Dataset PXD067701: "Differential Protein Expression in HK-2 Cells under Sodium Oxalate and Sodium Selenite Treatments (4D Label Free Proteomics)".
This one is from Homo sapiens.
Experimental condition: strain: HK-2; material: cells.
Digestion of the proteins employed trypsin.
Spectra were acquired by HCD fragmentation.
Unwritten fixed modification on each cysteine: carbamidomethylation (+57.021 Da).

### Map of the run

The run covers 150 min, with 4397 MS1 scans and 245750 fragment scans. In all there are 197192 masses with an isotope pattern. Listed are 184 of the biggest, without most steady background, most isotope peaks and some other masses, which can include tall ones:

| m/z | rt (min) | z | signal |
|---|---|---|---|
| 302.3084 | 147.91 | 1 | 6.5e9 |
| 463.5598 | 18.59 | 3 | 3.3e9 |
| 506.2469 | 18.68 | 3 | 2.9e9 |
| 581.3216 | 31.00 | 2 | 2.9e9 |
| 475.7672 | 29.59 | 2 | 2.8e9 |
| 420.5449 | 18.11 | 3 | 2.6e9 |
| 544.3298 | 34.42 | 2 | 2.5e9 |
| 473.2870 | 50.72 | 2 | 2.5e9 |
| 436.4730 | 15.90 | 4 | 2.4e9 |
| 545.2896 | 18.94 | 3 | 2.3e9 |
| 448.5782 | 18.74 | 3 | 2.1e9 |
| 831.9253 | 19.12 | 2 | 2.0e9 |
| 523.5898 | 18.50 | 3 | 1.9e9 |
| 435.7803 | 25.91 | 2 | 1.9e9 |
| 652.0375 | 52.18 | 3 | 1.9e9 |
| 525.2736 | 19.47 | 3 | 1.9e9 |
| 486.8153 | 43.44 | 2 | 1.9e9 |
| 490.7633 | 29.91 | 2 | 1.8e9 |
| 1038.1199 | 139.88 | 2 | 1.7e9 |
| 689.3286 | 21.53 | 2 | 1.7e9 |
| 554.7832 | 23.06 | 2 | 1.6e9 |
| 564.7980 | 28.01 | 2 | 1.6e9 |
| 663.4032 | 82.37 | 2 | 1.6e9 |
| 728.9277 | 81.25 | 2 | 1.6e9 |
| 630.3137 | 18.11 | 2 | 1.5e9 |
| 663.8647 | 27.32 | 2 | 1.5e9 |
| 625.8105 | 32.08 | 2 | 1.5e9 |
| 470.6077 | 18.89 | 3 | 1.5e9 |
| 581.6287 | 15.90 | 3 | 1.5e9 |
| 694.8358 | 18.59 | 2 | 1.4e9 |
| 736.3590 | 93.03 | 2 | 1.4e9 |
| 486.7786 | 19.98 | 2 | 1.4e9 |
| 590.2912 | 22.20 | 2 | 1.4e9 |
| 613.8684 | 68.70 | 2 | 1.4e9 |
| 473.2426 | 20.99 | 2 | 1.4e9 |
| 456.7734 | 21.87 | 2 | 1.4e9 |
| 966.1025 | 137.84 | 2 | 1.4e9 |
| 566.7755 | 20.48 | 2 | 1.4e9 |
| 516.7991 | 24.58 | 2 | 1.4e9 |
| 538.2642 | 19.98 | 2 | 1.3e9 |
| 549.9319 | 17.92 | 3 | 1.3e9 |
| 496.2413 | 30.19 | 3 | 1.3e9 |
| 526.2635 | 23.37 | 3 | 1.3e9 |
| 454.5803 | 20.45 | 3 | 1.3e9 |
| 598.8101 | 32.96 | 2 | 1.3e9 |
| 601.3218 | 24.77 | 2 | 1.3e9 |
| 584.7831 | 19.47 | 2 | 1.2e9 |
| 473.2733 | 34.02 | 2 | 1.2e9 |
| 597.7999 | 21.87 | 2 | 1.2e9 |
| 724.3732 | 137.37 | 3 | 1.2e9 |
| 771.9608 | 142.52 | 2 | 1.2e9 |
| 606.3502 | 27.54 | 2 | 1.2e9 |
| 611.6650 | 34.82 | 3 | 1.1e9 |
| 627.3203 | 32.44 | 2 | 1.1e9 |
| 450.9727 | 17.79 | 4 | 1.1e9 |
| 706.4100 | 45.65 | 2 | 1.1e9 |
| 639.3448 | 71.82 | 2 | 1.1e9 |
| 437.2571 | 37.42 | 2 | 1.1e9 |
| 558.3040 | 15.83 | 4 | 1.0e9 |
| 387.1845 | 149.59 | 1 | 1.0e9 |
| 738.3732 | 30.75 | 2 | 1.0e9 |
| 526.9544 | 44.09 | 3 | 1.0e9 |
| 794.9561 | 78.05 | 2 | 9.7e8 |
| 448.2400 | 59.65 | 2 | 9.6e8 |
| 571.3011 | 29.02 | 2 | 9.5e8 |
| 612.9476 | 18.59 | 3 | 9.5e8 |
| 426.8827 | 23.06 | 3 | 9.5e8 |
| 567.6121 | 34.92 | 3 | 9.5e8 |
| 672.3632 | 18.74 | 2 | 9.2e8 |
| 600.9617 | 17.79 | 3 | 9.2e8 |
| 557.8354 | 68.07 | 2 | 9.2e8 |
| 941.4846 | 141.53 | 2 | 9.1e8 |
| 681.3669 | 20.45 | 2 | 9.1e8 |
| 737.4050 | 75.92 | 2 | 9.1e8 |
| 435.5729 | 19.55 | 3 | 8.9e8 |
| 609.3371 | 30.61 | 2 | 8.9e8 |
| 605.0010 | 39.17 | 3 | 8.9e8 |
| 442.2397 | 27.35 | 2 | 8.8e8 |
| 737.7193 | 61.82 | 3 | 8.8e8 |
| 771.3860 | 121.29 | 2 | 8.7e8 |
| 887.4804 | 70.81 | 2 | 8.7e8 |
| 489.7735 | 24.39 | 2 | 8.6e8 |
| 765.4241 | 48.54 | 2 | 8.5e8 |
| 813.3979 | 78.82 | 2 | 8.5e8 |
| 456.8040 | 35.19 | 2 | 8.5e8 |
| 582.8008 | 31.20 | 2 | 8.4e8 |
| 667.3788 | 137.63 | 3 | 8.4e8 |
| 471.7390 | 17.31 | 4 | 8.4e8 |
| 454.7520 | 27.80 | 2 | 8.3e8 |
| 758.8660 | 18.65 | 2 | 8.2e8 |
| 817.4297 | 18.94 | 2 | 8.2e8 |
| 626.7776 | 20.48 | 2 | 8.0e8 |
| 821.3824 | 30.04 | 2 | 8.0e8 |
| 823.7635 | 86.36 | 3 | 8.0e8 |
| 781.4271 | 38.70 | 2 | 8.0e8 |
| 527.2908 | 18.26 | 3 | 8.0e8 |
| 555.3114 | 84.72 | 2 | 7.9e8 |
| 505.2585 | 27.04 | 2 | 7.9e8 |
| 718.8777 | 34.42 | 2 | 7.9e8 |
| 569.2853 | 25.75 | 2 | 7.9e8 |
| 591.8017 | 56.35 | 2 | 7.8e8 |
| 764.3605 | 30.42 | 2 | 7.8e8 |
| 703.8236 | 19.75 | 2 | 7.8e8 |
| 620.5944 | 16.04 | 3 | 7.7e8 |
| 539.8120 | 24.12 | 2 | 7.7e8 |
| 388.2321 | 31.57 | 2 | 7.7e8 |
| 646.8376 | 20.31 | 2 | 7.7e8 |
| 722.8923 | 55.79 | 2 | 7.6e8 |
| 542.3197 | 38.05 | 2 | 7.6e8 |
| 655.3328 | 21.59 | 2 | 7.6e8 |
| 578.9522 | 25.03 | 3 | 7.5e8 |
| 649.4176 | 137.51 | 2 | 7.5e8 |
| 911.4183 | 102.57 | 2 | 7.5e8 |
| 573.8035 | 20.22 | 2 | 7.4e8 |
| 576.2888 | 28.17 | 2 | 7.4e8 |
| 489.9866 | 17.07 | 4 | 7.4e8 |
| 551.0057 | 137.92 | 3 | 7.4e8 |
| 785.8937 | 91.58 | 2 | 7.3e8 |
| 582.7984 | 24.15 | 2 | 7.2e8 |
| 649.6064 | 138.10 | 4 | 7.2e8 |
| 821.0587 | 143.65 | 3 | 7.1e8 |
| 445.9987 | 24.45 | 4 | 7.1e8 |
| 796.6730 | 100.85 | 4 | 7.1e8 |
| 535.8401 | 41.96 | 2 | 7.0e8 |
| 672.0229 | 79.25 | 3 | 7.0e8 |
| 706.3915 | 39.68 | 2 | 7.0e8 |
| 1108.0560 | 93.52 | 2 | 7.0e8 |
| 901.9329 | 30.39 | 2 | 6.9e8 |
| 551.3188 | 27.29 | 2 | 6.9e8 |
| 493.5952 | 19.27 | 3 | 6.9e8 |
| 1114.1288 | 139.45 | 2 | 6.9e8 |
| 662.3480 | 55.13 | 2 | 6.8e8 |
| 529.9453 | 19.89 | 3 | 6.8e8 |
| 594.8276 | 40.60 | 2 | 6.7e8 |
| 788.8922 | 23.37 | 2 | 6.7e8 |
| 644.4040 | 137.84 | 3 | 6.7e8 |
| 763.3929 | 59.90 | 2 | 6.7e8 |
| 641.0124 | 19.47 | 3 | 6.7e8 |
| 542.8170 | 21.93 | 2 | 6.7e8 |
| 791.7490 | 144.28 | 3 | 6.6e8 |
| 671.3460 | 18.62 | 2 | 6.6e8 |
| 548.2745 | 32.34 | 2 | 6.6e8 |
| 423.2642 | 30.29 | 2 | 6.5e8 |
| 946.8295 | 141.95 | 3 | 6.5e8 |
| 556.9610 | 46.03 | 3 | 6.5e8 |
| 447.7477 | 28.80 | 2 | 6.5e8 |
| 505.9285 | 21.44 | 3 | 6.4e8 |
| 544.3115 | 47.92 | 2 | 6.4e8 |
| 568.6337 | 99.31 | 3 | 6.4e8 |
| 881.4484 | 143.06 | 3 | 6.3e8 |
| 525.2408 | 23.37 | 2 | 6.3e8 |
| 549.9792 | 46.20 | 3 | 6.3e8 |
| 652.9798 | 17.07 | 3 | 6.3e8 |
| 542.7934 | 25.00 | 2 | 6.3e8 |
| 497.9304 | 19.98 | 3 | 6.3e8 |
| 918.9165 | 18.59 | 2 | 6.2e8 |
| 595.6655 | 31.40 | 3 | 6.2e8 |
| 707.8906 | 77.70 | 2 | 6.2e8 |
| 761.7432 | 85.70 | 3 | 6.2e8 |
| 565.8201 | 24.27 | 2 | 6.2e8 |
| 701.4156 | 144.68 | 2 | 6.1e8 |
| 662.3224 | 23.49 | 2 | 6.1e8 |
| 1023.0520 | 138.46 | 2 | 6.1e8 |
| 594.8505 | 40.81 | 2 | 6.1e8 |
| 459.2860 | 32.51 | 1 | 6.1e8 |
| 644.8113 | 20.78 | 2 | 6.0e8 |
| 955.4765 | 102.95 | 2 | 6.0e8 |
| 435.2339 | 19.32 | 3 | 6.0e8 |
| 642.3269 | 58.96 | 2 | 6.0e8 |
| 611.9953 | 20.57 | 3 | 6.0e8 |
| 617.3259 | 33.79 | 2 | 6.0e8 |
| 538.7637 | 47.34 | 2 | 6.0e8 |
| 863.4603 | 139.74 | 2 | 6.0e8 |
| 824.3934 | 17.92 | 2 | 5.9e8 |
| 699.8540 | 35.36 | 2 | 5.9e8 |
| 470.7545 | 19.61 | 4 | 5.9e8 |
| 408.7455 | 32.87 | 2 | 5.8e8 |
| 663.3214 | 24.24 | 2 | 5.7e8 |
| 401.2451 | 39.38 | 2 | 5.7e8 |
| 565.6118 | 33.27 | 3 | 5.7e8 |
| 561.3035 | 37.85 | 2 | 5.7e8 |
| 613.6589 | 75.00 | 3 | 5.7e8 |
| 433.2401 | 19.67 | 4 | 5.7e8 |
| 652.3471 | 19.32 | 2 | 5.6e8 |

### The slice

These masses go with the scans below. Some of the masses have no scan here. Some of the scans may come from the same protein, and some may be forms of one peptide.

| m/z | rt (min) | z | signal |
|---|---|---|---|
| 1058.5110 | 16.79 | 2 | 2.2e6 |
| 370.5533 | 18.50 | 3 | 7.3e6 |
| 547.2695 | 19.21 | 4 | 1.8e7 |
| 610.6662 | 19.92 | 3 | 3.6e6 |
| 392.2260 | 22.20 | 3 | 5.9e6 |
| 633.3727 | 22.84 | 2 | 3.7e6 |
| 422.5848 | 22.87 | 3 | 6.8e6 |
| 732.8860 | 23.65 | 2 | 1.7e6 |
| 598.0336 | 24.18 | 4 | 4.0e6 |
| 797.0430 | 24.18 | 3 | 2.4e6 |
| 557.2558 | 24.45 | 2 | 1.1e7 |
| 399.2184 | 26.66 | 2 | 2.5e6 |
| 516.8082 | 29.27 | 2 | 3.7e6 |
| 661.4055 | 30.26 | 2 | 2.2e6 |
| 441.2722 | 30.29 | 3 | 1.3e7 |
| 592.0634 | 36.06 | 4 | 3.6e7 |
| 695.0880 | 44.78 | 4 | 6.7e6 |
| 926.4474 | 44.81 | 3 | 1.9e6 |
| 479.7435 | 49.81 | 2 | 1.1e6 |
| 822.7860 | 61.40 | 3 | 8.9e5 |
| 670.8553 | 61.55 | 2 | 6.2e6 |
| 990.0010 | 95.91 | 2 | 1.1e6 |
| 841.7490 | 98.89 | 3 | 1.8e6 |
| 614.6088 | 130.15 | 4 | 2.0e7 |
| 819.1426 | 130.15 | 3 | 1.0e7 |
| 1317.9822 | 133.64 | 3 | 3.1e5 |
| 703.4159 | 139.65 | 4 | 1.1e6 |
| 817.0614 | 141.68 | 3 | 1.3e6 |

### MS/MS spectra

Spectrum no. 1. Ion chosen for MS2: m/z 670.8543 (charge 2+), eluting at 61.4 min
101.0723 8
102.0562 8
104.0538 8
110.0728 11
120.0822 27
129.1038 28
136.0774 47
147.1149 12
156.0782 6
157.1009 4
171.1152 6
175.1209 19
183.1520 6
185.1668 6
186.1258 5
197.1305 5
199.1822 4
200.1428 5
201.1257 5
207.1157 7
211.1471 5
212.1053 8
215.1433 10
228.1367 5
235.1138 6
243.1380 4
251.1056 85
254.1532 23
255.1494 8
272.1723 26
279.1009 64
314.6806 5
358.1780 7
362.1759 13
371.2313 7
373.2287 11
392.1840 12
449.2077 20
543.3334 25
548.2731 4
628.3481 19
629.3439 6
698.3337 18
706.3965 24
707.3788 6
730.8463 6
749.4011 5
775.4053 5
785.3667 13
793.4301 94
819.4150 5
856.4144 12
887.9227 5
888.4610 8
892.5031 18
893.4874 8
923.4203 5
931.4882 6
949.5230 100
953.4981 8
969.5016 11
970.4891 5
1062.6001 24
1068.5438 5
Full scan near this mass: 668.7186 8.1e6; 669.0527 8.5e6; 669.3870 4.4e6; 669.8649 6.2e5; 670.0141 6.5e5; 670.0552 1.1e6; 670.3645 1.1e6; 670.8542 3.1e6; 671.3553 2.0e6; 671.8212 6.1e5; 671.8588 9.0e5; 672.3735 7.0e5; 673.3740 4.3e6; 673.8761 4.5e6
Assignment: DYLGVSYGLTPR
Confidence: very high, 99%
Interpreted peaks: {"175.1209": "y1", "272.1723": "y2", "373.2287": "y3", "543.3334": "y5", "706.3965": "y6", "793.4301": "y7", "892.5031": "y8", "949.5230": "y9", "1062.6001": "y10", "279.1009": "b2", "392.1840": "b3", "449.2077": "b4", "548.2731": "b5", "255.1494": "y2-17", "775.4053": "y7-18", "251.1056": "a2", "171.1152": "int LG", "197.1305": "int LT-18", "215.1433": "int LT", "136.0774": "Imm-Y"}

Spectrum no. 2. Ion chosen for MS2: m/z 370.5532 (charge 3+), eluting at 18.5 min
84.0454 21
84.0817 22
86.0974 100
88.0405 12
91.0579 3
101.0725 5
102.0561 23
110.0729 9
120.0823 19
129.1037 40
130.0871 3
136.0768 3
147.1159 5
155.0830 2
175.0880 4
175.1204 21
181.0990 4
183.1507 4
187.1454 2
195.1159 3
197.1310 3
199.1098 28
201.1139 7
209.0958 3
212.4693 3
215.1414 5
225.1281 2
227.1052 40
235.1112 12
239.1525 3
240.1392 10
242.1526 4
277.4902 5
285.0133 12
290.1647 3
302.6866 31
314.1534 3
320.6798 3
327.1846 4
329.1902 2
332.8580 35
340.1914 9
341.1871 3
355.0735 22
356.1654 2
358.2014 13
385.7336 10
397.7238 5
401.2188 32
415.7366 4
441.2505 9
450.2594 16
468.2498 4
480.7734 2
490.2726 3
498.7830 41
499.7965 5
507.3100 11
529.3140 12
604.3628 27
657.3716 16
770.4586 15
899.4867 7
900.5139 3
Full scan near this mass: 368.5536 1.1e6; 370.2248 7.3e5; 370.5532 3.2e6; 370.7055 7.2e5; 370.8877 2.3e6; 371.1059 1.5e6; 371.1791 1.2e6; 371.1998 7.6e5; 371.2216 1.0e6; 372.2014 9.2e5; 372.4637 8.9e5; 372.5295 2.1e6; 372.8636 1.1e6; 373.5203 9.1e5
Assignment: LPEIQKPER
Confidence: very high, 99%
Interpreted peaks: {"175.1204": "y1", "401.2188": "y3", "201.1139": "y3^2+", "529.3140": "y4", "657.3716": "y5", "329.1902": "y5^2+", "770.4586": "y6", "385.7336": "y6^2+", "450.2594": "y7^2+", "498.7830": "y8^2+", "332.8580": "y8^3+", "340.1914": "b3", "320.6798": "y5-17^2+", "441.2505": "y7-18^2+", "490.2726": "y8-17^2+", "183.1507": "a2", "468.2498": "int PEIQ", "84.0454": "Imm-E-18", "84.0817": "Imm-K-17", "86.0974": "Imm-L/I", "101.0725": "Imm-Q", "102.0561": "Imm-E"}

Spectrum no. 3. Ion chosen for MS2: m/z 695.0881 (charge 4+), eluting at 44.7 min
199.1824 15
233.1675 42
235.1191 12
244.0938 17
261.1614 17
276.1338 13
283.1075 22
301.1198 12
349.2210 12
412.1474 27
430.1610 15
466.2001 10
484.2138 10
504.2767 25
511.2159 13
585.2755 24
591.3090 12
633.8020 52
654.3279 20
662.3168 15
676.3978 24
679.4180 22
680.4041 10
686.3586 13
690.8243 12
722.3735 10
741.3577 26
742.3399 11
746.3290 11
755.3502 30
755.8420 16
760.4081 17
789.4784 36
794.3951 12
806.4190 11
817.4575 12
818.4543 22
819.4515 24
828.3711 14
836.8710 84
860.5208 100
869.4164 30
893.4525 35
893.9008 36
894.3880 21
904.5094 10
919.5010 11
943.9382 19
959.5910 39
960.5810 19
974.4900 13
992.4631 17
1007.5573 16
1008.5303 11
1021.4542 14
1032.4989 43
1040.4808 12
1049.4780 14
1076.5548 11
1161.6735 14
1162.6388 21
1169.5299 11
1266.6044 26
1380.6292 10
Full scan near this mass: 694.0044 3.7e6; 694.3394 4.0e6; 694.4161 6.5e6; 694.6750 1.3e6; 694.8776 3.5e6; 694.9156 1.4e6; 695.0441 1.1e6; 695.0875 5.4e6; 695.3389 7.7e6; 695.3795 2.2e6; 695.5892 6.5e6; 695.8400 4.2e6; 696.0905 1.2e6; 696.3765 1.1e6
Assignment: IFQGSFGGPTLYENPHYQSPNMHR
Confidence: high, 90%
Interpreted peaks: {"654.3279": "y5", "741.3577": "y6", "869.4164": "y7", "1032.4989": "y8", "1169.5299": "y9", "585.2755": "y9^2+", "1266.6044": "y10", "633.8020": "y10^2+", "1380.6292": "y11", "690.8243": "y11^2+", "755.3502": "y12^2+", "836.8710": "y13^2+", "943.9382": "y15^2+", "992.4631": "y16^2+", "1049.4780": "y18^2+", "261.1614": "b2", "794.3951": "b8", "746.3290": "y12-18^2+", "828.3711": "y13-17^2+", "1040.4808": "y18-18^2+", "662.3168": "b6-18", "974.4900": "b10-18", "233.1675": "a2"}

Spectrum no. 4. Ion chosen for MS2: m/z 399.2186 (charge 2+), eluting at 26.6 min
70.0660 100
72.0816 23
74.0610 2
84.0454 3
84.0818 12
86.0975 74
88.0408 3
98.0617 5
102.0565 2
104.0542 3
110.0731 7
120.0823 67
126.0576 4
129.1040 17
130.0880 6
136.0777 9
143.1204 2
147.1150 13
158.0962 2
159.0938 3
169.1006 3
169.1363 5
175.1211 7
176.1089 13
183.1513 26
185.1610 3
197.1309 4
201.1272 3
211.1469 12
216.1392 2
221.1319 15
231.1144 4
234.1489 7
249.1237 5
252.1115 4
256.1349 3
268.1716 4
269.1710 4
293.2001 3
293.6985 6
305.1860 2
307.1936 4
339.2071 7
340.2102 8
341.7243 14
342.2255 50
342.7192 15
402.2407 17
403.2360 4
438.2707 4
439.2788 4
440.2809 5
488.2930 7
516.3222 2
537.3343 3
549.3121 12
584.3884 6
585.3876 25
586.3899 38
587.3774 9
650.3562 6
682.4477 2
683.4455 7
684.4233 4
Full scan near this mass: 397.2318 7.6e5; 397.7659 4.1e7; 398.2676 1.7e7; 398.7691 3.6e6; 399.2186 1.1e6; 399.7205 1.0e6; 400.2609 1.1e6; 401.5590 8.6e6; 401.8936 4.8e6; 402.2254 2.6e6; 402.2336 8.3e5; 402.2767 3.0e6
Assignment: FTFPASK
Confidence: high, 95%
Interpreted peaks: {"147.1150": "y1", "234.1489": "y2", "305.1860": "y3", "402.2407": "y4", "549.3121": "y5", "650.3562": "y6", "249.1237": "b2", "129.1040": "y1-18", "130.0880": "y1-17", "216.1392": "y2-18", "231.1144": "b2-18", "221.1319": "a2", "256.1349": "int PAS", "70.0660": "Imm-P", "74.0610": "Imm-T", "84.0818": "Imm-K-17", "120.0823": "Imm-F"}

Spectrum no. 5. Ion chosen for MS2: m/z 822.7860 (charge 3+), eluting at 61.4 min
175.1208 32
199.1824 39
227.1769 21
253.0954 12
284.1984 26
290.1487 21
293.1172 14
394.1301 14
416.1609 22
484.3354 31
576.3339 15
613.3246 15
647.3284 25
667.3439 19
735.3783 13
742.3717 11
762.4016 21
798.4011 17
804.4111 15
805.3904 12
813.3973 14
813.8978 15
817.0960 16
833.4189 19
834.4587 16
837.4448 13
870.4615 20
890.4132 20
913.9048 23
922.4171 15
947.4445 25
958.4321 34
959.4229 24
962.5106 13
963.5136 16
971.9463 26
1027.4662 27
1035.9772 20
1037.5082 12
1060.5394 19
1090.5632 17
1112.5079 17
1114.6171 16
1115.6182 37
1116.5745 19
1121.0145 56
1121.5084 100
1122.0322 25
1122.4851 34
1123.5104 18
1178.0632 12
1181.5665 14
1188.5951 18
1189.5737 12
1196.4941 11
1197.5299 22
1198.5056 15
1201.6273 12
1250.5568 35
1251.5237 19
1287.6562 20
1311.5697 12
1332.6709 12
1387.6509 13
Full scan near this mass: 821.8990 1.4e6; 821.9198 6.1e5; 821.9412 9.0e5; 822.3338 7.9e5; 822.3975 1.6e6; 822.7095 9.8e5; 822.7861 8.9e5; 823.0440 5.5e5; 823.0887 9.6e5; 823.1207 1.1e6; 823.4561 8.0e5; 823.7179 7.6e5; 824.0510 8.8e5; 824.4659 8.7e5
Assignment: RLDIDEKPLVVQLNWNKDDR
Confidence: high, 90%
Interpreted peaks: {"175.1208": "y1", "290.1487": "y2", "647.3284": "y5", "947.4445": "y7", "1060.5394": "y8", "1188.5951": "y9", "1287.6562": "y10", "613.3246": "b5", "742.3717": "b6", "870.4615": "b7", "1090.5632": "y18-17^2+", "817.0960": "parent-17^3+"}

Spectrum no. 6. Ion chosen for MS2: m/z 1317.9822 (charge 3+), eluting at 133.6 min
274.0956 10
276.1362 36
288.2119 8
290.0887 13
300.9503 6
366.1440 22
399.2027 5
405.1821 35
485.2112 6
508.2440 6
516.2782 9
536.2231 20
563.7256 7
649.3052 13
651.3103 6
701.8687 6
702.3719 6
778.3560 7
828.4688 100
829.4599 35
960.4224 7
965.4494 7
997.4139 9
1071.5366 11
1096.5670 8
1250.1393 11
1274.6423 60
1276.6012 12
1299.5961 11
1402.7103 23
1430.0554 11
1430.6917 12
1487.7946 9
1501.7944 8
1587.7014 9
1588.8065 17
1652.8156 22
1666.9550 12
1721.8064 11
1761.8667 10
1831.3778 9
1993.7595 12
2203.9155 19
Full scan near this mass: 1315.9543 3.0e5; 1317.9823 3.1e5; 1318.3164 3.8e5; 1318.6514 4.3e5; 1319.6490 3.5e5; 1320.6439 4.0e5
Assignment: FQEMIETTLDMDQVENHEFLVKPSFDPNLSELR
Confidence: high, 90%
Interpreted peaks: {"828.4688": "y7", "1274.6423": "y11", "1402.7103": "y12", "701.8687": "y12^2+", "1501.7944": "y13", "1071.5366": "y18^2+", "276.1362": "b2", "405.1821": "b3", "536.2231": "b4", "649.3052": "b5", "778.3560": "b6", "702.3719": "y12^2+ 13C"}

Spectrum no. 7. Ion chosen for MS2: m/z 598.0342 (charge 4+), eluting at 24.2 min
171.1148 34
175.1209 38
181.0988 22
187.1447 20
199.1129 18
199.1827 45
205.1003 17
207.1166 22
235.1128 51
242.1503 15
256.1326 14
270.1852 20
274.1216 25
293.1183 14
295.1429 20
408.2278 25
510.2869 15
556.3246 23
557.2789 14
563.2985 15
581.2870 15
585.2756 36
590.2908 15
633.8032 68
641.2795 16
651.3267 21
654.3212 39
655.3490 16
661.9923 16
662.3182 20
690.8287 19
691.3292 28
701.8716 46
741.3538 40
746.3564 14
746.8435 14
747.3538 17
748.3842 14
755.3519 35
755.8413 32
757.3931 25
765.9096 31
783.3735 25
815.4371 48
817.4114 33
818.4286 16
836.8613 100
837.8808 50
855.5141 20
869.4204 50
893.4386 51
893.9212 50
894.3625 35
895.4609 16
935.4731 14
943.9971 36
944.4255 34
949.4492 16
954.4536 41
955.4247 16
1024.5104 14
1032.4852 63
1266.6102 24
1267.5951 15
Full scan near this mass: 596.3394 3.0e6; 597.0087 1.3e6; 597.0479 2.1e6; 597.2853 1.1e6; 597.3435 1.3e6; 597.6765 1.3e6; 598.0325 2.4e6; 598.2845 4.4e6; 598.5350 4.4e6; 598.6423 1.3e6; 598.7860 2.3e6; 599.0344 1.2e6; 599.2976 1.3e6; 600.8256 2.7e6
Against scan 3, this peptide measures about 388.22 Da lighter. Recurring here: that scan's y7, y8, y9^2+, y10, y10^2+, y11^2+, y12^2+ and y13^2+.
Assignment: GSFGGPTLYENPHYQSPNMHR
Confidence: high, 90%
Interpreted peaks: {"175.1209": "y1", "557.2789": "y4", "654.3212": "y5", "741.3538": "y6", "869.4204": "y7", "1032.4852": "y8", "585.2756": "y9^2+", "1266.6102": "y10", "633.8032": "y10^2+", "690.8287": "y11^2+", "755.3519": "y12^2+", "836.8613": "y13^2+", "893.4386": "y14^2+", "661.9923": "y16^3+", "746.3564": "y12-18^2+", "746.8435": "y12-17^2+", "274.1216": "b3-18", "256.1326": "int GPT", "691.3292": "y11^2+ 13C"}

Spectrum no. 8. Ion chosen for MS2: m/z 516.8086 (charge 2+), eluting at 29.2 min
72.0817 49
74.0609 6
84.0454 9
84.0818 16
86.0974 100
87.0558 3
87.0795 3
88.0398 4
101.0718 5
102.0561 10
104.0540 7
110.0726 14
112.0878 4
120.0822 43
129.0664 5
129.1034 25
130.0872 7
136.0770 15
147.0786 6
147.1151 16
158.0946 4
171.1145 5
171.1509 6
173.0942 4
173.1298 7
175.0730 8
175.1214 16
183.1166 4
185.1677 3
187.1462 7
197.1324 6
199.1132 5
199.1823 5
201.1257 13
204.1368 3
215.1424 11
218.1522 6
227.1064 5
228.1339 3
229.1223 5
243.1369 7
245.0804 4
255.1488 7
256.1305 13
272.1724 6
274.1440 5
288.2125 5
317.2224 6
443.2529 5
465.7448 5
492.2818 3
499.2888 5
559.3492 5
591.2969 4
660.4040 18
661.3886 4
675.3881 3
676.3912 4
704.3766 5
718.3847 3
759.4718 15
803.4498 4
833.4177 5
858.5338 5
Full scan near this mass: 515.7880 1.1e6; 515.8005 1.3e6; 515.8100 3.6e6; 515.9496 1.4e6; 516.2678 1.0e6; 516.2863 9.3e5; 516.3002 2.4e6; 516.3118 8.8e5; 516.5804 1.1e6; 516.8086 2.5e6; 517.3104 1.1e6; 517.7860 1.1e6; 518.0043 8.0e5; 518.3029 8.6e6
Assignment: SSVVTLEVAK
Confidence: very high, 99%
Interpreted peaks: {"147.1151": "y1", "218.1522": "y2", "317.2224": "y3", "559.3492": "y5", "660.4040": "y6", "759.4718": "y7", "858.5338": "y8", "175.0730": "b2", "274.1440": "b3", "129.1034": "y1-18", "130.0872": "y1-17", "201.1257": "y2-17", "256.1305": "b3-18", "147.0786": "a2", "171.1145": "int VA", "187.1462": "int TL-28", "197.1324": "int TL-18", "215.1424": "int TL", "229.1223": "int EV", "243.1369": "int LE", "443.2529": "int VTLE", "72.0817": "Imm-V", "74.0609": "Imm-T", "84.0454": "Imm-E-18", "84.0818": "Imm-K-17", "86.0974": "Imm-L/I", "102.0561": "Imm-E"}

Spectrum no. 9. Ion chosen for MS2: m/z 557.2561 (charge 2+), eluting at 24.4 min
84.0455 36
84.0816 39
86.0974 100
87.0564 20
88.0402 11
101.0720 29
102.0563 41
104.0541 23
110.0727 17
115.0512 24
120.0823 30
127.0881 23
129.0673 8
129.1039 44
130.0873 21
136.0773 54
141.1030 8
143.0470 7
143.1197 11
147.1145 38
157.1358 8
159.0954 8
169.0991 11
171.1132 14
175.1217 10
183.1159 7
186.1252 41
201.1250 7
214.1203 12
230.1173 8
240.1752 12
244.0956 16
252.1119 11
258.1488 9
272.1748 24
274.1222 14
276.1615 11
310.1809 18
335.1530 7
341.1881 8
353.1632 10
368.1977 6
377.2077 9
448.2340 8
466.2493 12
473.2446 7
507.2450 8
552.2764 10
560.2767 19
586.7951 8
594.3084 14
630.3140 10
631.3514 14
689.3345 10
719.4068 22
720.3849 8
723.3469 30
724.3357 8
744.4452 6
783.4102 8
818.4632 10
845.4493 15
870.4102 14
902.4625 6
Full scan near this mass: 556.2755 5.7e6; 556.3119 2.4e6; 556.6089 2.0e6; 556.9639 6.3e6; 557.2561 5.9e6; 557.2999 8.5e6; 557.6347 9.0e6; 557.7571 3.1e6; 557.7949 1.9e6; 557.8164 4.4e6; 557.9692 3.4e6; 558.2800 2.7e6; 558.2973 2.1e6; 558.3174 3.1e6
Assignment: GGEFYSYYK
Confidence: very high, 99%
Interpreted peaks: {"147.1145": "y1", "310.1809": "y2", "473.2446": "y3", "560.2767": "y4", "723.3469": "y5", "870.4102": "y6", "115.0512": "b2", "244.0956": "b3", "129.1039": "y1-18", "130.0873": "y1-17", "87.0564": "a2", "84.0455": "Imm-E-18", "84.0816": "Imm-K-17", "102.0563": "Imm-E", "120.0823": "Imm-F", "136.0773": "Imm-Y"}

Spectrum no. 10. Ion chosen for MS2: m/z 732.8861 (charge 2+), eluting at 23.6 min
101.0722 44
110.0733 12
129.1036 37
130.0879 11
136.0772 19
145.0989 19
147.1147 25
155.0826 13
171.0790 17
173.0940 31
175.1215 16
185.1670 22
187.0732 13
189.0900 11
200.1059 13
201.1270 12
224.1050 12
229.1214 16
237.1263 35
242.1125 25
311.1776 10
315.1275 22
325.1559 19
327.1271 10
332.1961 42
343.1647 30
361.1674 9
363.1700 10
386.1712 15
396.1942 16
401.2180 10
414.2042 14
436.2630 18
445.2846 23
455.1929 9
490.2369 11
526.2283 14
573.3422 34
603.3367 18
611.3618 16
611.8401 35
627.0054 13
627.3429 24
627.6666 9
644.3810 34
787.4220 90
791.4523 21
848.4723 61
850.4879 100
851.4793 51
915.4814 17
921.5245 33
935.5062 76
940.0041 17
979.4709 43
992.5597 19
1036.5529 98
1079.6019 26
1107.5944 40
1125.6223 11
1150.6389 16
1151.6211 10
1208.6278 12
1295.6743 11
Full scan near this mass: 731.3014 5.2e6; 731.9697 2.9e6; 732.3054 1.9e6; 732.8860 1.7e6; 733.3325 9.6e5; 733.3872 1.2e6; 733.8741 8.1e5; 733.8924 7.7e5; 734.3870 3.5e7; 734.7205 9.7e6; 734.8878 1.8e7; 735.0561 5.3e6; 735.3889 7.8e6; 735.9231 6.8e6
Assignment: DAQASAAPAAPLPER
Confidence: very high, 99%
Interpreted peaks: {"175.1215": "y1", "401.2180": "y3", "611.3618": "y5", "850.4879": "y8", "921.5245": "y9", "992.5597": "y10", "1079.6019": "y11", "1150.6389": "y12", "187.0732": "b2", "315.1275": "b3", "386.1712": "b4", "455.1929": "b5-18", "526.2283": "b6-18", "101.0722": "Imm-Q"}

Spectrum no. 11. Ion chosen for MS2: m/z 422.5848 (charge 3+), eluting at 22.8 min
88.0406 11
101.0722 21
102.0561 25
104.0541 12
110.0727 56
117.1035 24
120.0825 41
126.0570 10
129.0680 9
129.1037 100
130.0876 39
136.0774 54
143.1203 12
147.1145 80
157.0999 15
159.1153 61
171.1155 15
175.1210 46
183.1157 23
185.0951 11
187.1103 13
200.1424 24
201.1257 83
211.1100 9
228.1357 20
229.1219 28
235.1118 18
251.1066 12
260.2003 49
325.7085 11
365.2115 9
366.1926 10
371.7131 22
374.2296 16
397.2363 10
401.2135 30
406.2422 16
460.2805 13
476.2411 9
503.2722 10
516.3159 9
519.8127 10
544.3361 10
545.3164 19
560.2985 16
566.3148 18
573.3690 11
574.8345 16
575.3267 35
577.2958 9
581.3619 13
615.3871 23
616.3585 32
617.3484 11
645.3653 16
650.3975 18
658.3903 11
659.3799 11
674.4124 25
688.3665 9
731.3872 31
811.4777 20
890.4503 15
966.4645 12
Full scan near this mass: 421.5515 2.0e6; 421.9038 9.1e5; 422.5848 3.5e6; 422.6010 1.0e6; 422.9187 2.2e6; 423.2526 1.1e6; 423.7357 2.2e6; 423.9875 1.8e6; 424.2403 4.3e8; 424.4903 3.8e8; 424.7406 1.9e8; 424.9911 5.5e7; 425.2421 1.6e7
Assignment: VQNIHTLAELK
Confidence: very high, 99%
Interpreted peaks: {"147.1145": "y1", "260.2003": "y2", "460.2805": "y4", "573.3690": "y5", "674.4124": "y6", "811.4777": "y7", "406.2422": "y7^2+", "519.8127": "y9^2+", "228.1357": "b2", "129.1037": "y1-18", "130.0876": "y1-17", "397.2363": "y7-18^2+", "574.8345": "y10-18^2+", "575.3267": "y10-17^2+", "211.1100": "b2-17", "200.1424": "a2", "101.0722": "Imm-Q", "102.0561": "Imm-E", "110.0727": "Imm-H"}

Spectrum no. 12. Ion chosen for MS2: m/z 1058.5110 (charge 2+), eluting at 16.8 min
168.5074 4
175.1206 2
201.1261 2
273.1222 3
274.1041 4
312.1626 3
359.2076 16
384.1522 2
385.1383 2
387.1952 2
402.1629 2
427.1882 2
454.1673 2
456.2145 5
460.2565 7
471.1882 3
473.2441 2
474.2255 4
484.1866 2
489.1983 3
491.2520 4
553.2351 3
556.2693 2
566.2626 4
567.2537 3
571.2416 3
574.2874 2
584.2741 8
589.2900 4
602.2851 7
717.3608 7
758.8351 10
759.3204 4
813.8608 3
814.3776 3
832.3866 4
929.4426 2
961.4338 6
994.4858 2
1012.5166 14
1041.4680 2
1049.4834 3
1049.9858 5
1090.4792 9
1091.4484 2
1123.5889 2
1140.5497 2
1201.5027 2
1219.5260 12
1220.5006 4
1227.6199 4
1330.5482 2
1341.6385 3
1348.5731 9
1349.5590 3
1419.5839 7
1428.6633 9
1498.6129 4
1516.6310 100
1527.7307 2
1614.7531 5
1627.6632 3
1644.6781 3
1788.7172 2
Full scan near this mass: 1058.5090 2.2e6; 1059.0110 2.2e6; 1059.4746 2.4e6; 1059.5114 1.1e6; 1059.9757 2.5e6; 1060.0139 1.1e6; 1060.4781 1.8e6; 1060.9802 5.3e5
Assignment: EESGVSVSNSQPTNESHSIK
Confidence: high, 90%
Interpreted peaks: {"1012.5166": "y9", "1140.5497": "y10", "1227.6199": "y11", "1341.6385": "y12", "1428.6633": "y13", "1527.7307": "y14", "1614.7531": "y15", "929.4426": "y18^2+", "1201.5027": "b12", "994.4858": "y9-18", "385.1383": "b4-18", "571.2416": "b6-18", "1049.4834": "parent-18^2+", "1049.9858": "parent-17^2+"}
Likely interfering peptide: LSEGSQPAEEEEDQETPSR (2+), giving y5 589.2900, y12 1419.5839, y13 1516.6310, y14 1644.6781

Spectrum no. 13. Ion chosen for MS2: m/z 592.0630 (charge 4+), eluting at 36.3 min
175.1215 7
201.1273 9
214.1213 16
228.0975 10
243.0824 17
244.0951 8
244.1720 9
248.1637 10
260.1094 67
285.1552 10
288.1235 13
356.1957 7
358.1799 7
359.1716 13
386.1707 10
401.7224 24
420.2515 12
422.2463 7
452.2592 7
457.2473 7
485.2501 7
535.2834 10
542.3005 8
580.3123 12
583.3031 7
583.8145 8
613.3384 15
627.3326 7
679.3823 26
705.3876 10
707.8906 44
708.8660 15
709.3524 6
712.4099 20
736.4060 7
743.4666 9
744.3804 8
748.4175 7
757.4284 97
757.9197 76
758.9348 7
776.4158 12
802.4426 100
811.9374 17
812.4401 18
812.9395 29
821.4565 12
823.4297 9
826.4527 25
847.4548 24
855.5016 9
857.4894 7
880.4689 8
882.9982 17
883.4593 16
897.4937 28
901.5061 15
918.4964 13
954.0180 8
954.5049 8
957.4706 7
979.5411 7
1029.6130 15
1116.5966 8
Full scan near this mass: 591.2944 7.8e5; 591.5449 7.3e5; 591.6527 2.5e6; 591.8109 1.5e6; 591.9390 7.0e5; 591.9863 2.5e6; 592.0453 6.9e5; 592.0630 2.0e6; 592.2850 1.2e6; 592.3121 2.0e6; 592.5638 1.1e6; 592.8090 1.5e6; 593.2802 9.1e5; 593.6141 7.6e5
Assignment: SSAAAAAAAAAGQIHHVTQNGGLYK
Confidence: high, 90%
Interpreted peaks: {"880.4689": "y8", "979.5411": "y9", "1116.5966": "y10", "627.3326": "y11^2+", "776.4158": "y14^2+", "811.9374": "y15^2+", "847.4548": "y16^2+", "918.4964": "y18^2+", "954.0180": "y19^2+", "812.4401": "y15^2+ 13C", "812.9395": "y15^2+ 13C2"}

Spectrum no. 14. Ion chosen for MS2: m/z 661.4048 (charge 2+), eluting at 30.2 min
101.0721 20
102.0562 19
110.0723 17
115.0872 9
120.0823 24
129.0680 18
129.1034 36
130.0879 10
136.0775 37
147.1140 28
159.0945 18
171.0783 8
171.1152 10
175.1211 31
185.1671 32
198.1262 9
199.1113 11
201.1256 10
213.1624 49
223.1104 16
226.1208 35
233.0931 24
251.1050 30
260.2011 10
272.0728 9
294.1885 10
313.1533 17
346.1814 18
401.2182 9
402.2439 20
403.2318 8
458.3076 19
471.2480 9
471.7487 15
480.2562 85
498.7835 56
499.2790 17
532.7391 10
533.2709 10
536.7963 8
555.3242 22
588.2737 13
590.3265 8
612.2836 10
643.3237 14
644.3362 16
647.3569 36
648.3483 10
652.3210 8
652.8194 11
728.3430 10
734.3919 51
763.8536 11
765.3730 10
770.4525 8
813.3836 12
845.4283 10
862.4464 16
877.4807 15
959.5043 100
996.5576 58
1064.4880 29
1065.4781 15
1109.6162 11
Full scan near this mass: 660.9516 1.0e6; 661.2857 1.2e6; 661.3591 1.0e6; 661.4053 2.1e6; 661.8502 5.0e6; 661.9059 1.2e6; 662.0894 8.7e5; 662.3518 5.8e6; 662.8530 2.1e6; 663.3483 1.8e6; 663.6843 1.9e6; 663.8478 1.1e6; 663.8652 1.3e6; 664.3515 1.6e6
Relative to scan 2, this peptide measures about 212.16 Da heavier. Recurring here: that scan's y1, y3, y6 and y8^2+.
Assignment: VILPEIQKPER
Confidence: very high, 98%
Interpreted peaks: {"175.1211": "y1", "401.2182": "y3", "770.4525": "y6", "996.5576": "y8", "498.7835": "y8^2+", "555.3242": "y9^2+", "213.1624": "b2", "185.1671": "a2", "101.0721": "Imm-Q", "102.0562": "Imm-E"}

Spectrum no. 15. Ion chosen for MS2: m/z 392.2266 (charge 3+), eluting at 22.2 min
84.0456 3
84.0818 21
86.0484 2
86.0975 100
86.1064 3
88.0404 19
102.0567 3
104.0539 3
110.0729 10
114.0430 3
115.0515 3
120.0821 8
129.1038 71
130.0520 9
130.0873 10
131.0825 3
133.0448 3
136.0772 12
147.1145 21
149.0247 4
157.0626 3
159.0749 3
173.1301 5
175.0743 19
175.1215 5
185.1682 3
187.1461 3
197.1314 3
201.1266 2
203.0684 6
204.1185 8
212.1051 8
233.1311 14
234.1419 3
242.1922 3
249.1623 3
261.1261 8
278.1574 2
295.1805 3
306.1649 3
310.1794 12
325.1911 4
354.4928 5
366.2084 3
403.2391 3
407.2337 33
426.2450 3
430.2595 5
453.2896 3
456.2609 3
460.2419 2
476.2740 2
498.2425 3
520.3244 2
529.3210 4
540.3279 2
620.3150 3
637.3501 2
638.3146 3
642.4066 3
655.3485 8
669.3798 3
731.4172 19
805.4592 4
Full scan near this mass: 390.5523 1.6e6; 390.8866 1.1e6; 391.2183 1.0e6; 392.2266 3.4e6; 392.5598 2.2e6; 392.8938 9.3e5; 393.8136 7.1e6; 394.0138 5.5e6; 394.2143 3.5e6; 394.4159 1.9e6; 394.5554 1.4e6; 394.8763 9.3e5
Assignment: DSLKPNIPYK
Confidence: very high, 99%
Interpreted peaks: {"147.1145": "y1", "310.1794": "y2", "407.2337": "y3", "204.1185": "y3^2+", "731.4172": "y6", "366.2084": "y6^2+", "430.2595": "y7^2+", "203.0684": "b2", "655.3485": "b6", "129.1038": "y1-18", "130.0873": "y1-17", "88.0404": "a1", "175.0743": "a2", "173.1301": "int SL-28", "201.1266": "int SL", "212.1051": "int PN", "233.1311": "int PY-28", "261.1261": "int PY", "325.1911": "int PNI", "453.2896": "int LKPN", "84.0818": "Imm-K-17", "86.0975": "Imm-L/I", "136.0772": "Imm-Y"}

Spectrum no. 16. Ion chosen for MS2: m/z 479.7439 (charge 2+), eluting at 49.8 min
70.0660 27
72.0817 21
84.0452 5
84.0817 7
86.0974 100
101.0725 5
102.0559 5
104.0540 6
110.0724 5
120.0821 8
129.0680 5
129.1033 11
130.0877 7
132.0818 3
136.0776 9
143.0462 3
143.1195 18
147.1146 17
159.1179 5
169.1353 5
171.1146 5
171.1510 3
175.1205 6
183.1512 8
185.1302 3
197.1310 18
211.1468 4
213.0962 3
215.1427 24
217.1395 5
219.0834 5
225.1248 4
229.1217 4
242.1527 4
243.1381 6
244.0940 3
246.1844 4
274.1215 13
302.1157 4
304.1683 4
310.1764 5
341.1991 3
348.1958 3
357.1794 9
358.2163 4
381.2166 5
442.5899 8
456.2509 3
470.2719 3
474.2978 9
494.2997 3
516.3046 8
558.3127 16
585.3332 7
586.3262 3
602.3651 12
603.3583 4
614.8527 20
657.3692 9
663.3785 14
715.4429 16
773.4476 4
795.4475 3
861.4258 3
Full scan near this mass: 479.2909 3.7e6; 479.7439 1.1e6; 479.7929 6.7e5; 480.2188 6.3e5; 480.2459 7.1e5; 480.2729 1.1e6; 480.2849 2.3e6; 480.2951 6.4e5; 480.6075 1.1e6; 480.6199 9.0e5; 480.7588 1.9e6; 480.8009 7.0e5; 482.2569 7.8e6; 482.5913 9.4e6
Assignment: DWYLAYK
Confidence: moderate, 80%
Interpreted peaks: {"147.1146": "y1", "310.1764": "y2", "381.2166": "y3", "494.2997": "y4", "657.3692": "y5", "302.1157": "b2", "129.1033": "y1-18", "130.0877": "y1-17", "274.1215": "a2", "348.1958": "int YLA", "84.0817": "Imm-K-17", "86.0974": "Imm-L/I", "136.0776": "Imm-Y"}

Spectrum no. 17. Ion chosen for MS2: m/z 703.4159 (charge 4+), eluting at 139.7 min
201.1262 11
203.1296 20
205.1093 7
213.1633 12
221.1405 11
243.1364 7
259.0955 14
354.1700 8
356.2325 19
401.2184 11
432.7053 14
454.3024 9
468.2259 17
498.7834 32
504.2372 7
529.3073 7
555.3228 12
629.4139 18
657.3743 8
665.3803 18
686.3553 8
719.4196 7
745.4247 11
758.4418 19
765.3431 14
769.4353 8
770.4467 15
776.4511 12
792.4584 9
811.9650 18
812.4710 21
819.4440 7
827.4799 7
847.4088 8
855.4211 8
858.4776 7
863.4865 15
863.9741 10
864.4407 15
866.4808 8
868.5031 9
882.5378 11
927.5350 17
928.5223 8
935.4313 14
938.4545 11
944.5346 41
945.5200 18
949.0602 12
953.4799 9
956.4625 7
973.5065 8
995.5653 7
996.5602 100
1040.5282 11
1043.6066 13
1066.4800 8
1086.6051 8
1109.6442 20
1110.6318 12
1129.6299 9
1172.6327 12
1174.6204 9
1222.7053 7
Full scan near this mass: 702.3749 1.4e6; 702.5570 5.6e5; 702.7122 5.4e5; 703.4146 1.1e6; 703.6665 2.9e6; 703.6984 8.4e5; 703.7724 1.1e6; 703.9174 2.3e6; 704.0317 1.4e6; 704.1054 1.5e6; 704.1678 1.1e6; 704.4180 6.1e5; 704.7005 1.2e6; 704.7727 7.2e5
Compared with scan 14, the neutral mass is about 1488.84 Da heavier. Recurring here: scan 14's y3, y6, y8, y8^2+ and y9^2+.
Assignment: AIK(+43.01)FLEVIKPFCVILPEIQKPER
Confidence: high, 85%
Other contenders: (+43.01)-AIKFLEVIKPFCVILPEIQKPER (very low, 5%)
Interpreted peaks, taking the likeliest candidate: {"401.2184": "y3", "529.3073": "y4", "657.3743": "y5", "770.4467": "y6", "996.5602": "y8", "498.7834": "y8^2+", "1109.6442": "y9", "555.3228": "y9^2+", "1222.7053": "y10", "863.4865": "y14^2+", "927.5350": "y15^2+", "356.2325": "b3", "745.4247": "b6", "827.4799": "b7-17"}

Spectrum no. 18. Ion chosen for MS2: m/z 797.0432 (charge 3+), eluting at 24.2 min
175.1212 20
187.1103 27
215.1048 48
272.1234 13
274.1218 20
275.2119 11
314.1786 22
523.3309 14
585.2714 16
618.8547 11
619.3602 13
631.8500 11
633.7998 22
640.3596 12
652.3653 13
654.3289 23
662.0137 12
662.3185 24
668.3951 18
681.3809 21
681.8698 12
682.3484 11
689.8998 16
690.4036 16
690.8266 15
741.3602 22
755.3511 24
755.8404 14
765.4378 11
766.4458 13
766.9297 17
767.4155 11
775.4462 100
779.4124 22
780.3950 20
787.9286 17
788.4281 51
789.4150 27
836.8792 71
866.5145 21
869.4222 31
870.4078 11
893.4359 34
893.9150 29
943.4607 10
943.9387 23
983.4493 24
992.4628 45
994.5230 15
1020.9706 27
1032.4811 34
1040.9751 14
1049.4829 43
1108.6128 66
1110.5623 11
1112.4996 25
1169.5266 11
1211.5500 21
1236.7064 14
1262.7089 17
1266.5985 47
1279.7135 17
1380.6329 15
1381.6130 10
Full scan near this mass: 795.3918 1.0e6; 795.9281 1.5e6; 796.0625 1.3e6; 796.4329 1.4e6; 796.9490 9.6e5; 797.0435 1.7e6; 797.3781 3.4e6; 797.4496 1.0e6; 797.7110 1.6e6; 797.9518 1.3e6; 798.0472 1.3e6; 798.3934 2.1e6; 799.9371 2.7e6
The same neutral mass as scan 7, at another charge and at about the same time. Recurring here: that scan's y8, y9^2+, y10, y10^2+, y11^2+, y12^2+, y13^2+ and y14^2+.
Assignment: GSFGGPTLYENPHYQSPNMHR
Confidence: very high, 99%
Interpreted peaks: {"175.1212": "y1", "654.3289": "y5", "741.3602": "y6", "869.4222": "y7", "1032.4811": "y8", "1169.5266": "y9", "585.2714": "y9^2+", "1266.5985": "y10", "633.7998": "y10^2+", "1380.6329": "y11", "690.8266": "y11^2+", "755.3511": "y12^2+", "836.8792": "y13^2+", "893.4359": "y14^2+", "943.9387": "y15^2+", "992.4628": "y16^2+", "1020.9706": "y17^2+", "1049.4829": "y18^2+", "983.4493": "y16-18^2+", "1040.9751": "y18-17^2+", "274.1218": "b3-18"}

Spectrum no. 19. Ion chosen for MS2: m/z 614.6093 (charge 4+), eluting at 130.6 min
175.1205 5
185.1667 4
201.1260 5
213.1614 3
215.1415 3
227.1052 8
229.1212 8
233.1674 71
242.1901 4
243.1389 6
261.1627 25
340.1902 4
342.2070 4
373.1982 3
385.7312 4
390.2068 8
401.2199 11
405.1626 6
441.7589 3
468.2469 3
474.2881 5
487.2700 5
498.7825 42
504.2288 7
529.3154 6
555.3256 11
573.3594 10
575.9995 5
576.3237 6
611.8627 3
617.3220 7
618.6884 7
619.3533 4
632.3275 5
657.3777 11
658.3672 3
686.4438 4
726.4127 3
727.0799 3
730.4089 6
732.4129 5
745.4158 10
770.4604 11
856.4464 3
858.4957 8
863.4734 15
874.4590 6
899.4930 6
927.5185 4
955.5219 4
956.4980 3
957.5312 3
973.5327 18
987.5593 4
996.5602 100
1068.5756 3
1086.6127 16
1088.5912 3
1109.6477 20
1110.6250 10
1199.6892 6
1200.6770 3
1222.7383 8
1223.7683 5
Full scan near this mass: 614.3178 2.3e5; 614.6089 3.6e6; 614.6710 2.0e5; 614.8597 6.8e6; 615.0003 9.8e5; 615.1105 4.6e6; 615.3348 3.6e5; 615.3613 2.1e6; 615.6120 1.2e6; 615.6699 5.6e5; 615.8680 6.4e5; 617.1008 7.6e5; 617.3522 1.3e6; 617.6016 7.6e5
Compared with scan 14, this peptide measures about 1133.61 Da heavier. Recurring here: scan 14's y1, y3, y6, y8, y8^2+ and y9^2+.
Assignment: FLEVIKPFCVILPEIQKPER
Confidence: very high, 99%
Interpreted peaks: {"175.1205": "y1", "401.2199": "y3", "529.3154": "y4", "657.3777": "y5", "770.4604": "y6", "385.7312": "y6^2+", "899.4930": "y7", "996.5602": "y8", "498.7825": "y8^2+", "1109.6477": "y9", "555.3256": "y9^2+", "1222.7383": "y10", "611.8627": "y10^2+", "863.4734": "y14^2+", "575.9995": "y14^3+", "927.5185": "y15^2+", "618.6884": "y15^3+", "732.4129": "y18^3+", "261.1627": "b2", "390.2068": "b3", "955.5219": "b16-17^2+", "233.1674": "a2", "185.1667": "int VI-28", "201.1260": "int EV-28", "213.1614": "int VI", "215.1415": "int LE-28", "227.1052": "int PE", "229.1212": "int EV", "242.1901": "int IK", "243.1389": "int LE", "340.1902": "int LPE", "342.2070": "int LEV", "405.1626": "int PFC", "468.2469": "int PEIQ", "617.3220": "int PFCVI", "730.4089": "int PFCVIL"}

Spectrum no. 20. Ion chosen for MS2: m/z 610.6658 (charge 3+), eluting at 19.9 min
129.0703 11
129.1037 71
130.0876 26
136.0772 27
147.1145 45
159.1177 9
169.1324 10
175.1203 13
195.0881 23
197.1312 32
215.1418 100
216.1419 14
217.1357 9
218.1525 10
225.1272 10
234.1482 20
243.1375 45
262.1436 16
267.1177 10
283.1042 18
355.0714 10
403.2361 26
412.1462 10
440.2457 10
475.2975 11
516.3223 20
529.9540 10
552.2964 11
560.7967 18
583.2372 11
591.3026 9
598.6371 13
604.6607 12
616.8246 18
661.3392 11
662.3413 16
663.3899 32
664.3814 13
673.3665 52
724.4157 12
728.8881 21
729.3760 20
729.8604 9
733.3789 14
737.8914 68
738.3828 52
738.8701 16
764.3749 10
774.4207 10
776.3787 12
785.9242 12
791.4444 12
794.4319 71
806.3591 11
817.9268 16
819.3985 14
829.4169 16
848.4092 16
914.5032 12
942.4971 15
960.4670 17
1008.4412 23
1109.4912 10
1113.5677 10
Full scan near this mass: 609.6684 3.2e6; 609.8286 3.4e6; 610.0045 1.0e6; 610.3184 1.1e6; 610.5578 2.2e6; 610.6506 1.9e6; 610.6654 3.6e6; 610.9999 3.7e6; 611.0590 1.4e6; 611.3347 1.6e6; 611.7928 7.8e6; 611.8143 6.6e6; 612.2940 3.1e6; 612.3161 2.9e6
Assignment: LEKQQQMHIVDMLSK isolated at M+2
Confidence: moderate, 65%
Other contenders: IEPSSSRVAEGQTLDLK (very low, 10%)
Interpreted peaks, taking the likeliest candidate: {"147.1145": "y1", "234.1482": "y2", "403.2361": "y7^2+", "729.3760": "y12^2+", "243.1375": "b2", "129.1037": "y1-18", "130.0876": "y1-17", "225.1272": "b2-18", "738.3828": "b6-17", "215.1418": "a2"}

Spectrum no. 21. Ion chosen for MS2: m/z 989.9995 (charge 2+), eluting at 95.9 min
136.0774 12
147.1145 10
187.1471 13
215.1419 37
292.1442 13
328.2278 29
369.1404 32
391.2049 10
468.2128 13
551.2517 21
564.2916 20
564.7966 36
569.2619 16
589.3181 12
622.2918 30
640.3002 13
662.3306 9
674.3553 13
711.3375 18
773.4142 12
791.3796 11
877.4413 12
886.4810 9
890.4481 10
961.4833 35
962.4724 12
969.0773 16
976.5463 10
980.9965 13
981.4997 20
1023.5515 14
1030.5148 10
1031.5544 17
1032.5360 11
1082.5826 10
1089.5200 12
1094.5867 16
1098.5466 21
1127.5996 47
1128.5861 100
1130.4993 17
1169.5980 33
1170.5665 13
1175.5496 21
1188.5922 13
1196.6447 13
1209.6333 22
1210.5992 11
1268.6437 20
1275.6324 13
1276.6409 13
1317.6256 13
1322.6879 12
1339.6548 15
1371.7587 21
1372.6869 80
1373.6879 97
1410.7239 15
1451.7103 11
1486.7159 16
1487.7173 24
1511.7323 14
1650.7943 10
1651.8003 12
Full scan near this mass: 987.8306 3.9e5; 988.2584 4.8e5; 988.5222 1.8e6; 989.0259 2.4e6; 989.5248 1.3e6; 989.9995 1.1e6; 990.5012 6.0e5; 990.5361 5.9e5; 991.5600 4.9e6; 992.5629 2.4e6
Assignment: (-17.03)-QEQVTAAVAHAVEQQMQK
Confidence: very high, 99%
Interpreted peaks: {"147.1145": "y1", "662.3306": "y5", "791.3796": "y6", "890.4481": "y7", "961.4833": "y8", "1098.5466": "y9", "1169.5980": "y10", "1268.6437": "y11", "1410.7239": "y13", "369.1404": "b3", "468.2128": "b4", "569.2619": "b5", "640.3002": "b6", "711.3375": "b7", "1089.5200": "b11", "1188.5922": "b12", "1317.6256": "b13", "551.2517": "b5-18", "622.2918": "b6-18", "980.9965": "parent-18^2+", "981.4997": "parent-18^2+ 13C"}

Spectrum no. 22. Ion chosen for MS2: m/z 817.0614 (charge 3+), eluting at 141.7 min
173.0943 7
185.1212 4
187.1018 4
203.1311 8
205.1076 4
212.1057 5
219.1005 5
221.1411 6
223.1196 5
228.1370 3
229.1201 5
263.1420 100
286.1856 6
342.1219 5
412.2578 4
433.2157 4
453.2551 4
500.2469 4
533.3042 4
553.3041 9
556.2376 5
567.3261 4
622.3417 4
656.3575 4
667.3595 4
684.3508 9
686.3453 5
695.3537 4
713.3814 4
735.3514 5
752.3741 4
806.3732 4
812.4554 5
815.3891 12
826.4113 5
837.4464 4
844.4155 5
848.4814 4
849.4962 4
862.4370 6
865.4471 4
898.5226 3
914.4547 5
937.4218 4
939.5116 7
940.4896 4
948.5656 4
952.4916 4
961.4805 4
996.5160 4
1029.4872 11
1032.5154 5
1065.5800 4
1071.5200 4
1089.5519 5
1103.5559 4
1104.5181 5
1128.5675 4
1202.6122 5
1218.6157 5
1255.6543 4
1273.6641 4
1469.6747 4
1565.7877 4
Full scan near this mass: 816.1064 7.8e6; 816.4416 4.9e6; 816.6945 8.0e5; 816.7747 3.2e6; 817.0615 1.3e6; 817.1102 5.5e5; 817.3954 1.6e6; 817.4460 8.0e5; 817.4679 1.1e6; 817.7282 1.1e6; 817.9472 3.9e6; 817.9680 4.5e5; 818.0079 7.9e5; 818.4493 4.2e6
Assignment: GVVEYFGLDPEDVDVMMGTFTK
Confidence: high, 90%
Interpreted peaks: {"553.3041": "y5", "684.3508": "y6", "815.3891": "y7", "914.4547": "y8", "1029.4872": "y9", "1128.5675": "y10", "1469.6747": "y13", "735.3514": "y13^2+", "695.3537": "b6", "752.3741": "b7", "865.4471": "b8"}

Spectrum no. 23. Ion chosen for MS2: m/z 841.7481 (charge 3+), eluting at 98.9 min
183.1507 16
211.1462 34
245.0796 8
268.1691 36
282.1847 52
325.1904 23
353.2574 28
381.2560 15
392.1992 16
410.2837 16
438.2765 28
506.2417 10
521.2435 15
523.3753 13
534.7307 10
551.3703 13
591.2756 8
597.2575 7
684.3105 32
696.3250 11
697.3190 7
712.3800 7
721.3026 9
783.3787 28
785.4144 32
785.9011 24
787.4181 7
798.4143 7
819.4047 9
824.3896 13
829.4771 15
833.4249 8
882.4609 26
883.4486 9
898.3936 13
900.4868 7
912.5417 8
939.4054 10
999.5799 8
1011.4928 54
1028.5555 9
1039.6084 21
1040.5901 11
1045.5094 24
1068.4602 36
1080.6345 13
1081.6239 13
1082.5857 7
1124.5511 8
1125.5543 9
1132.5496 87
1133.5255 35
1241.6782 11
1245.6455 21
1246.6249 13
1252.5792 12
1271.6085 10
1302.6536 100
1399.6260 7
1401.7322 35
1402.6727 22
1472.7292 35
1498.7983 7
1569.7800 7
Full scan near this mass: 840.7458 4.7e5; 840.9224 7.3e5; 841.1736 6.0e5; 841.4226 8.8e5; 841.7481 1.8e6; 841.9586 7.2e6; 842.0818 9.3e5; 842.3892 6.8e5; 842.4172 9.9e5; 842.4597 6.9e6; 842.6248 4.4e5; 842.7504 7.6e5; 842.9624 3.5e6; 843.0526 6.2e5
Assignment: HACVEVQDEIAFIPNDVYFEK
Confidence: high, 90%
Interpreted peaks: {"1011.4928": "y8", "506.2417": "y8^2+", "1124.5511": "y9", "1271.6085": "y10", "597.2575": "b5", "696.3250": "b6", "824.3896": "b7", "939.4054": "b8", "1068.4602": "b9", "534.7307": "b9^2+", "591.2756": "b10^2+", "1252.5792": "b11", "1399.6260": "b12", "783.3787": "y6-17", "1125.5543": "y9 13C"}

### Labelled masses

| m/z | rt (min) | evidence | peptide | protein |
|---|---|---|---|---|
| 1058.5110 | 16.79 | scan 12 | EESGVSVSNSQPTNESHSIK | SLC29A1 |
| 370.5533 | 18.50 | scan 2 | LPEIQKPER | SEC61A1 (or a close relative) |
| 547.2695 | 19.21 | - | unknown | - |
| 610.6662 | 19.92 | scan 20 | LEKQQQMHIVDMLSK isolated at M+2 (uncertain) | AFDN, if the peptide is right |
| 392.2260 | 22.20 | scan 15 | DSLKPNIPYK | AFDN |
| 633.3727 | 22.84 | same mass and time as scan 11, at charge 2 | VQNIHTLAELK | BRIX1 |
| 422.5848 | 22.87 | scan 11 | VQNIHTLAELK | BRIX1 |
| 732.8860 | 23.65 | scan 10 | DAQASAAPAAPLPER | SLC29A1 |
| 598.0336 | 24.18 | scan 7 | GSFGGPTLYENPHYQSPNMHR | BRIX1 |
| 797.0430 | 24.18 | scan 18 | GSFGGPTLYENPHYQSPNMHR | BRIX1 |
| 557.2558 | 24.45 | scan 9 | GGEFYSYYK | CHERP |
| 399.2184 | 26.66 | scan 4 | FTFPASK | AFDN |
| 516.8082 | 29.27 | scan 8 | SSVVTLEVAK | AFDN |
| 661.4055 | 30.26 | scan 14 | VILPEIQKPER | SEC61A1 |
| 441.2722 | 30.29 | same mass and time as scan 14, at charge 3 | VILPEIQKPER | SEC61A1 |
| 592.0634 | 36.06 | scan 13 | SSAAAAAAAAAGQIHHVTQNGGLYK | SPTLC2 |
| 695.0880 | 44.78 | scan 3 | IFQGSFGGPTLYENPHYQSPNMHR | BRIX1 |
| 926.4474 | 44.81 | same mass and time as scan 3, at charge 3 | IFQGSFGGPTLYENPHYQSPNMHR | BRIX1 |
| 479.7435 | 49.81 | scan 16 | DWYLAYK (uncertain) | MSH2, if the peptide is right |
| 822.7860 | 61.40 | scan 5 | RLDIDEKPLVVQLNWNKDDR | AFDN |
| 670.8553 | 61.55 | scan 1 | DYLGVSYGLTPR | NAT10 |
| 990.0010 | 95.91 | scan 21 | (-17.03)-QEQVTAAVAHAVEQQMQK | CHERP |
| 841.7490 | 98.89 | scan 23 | HACVEVQDEIAFIPNDVYFEK | MSH2 |
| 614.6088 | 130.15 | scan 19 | FLEVIKPFCVILPEIQKPER | SEC61A1 |
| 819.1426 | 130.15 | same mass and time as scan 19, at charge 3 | FLEVIKPFCVILPEIQKPER | SEC61A1 |
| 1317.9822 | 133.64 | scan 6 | FQEMIETTLDMDQVENHEFLVKPSFDPNLSELR | MSH2 |
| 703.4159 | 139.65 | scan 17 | AIK(+43.01)FLEVIKPFCVILPEIQKPER (site uncertain) | SEC61A1 |
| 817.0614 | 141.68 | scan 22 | GVVEYFGLDPEDVDVMMGTFTK | SPTLC2 |

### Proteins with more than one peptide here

- Scans 2, 14, 17 and 19: 4 peptides of Protein transport protein Sec61 subunit alpha isoform 1 (SEC61A1, P61619). These scans cover residues 2-24 of its 476 residues. 1 of the peptides could also come from a close relative.
- Scans 3, 7, 11 and 18: 3 peptides of Ribosome biogenesis protein BRX1 homolog (BRIX1, Q8TDN6). These scans cover residues 143-153 and 243-266 of its 353 residues.
- Scans 4, 5, 8 and 15: 4 peptides of Afadin (AFDN, P55196). These scans cover residues 103-122, 255-264, 1082-1091 and 1231-1237 of its 1824 residues. Scan 20 may belong here too.
- Scans 6 and 23: 2 peptides of DNA mismatch repair protein Msh2 (MSH2, P43246). These scans cover residues 450-482 and 639-659 of its 934 residues. Scan 16 may belong here too.
- Scans 9 and 21: 2 peptides of Calcium homeostasis endoplasmic reticulum protein (CHERP, Q8IWX8). These scans cover residues 49-57 and 128-145 of its 916 residues.
- Scans 10 and 12: 2 peptides of Equilibrative nucleoside transporter 1 (SLC29A1, Q99808). These scans cover residues 59-73 and 264-283 of its 456 residues.
- Scans 13 and 22: 2 peptides of Serine palmitoyltransferase 2 (SPTLC2, O15270). These scans cover residues 32-56 and 358-379 of its 562 residues.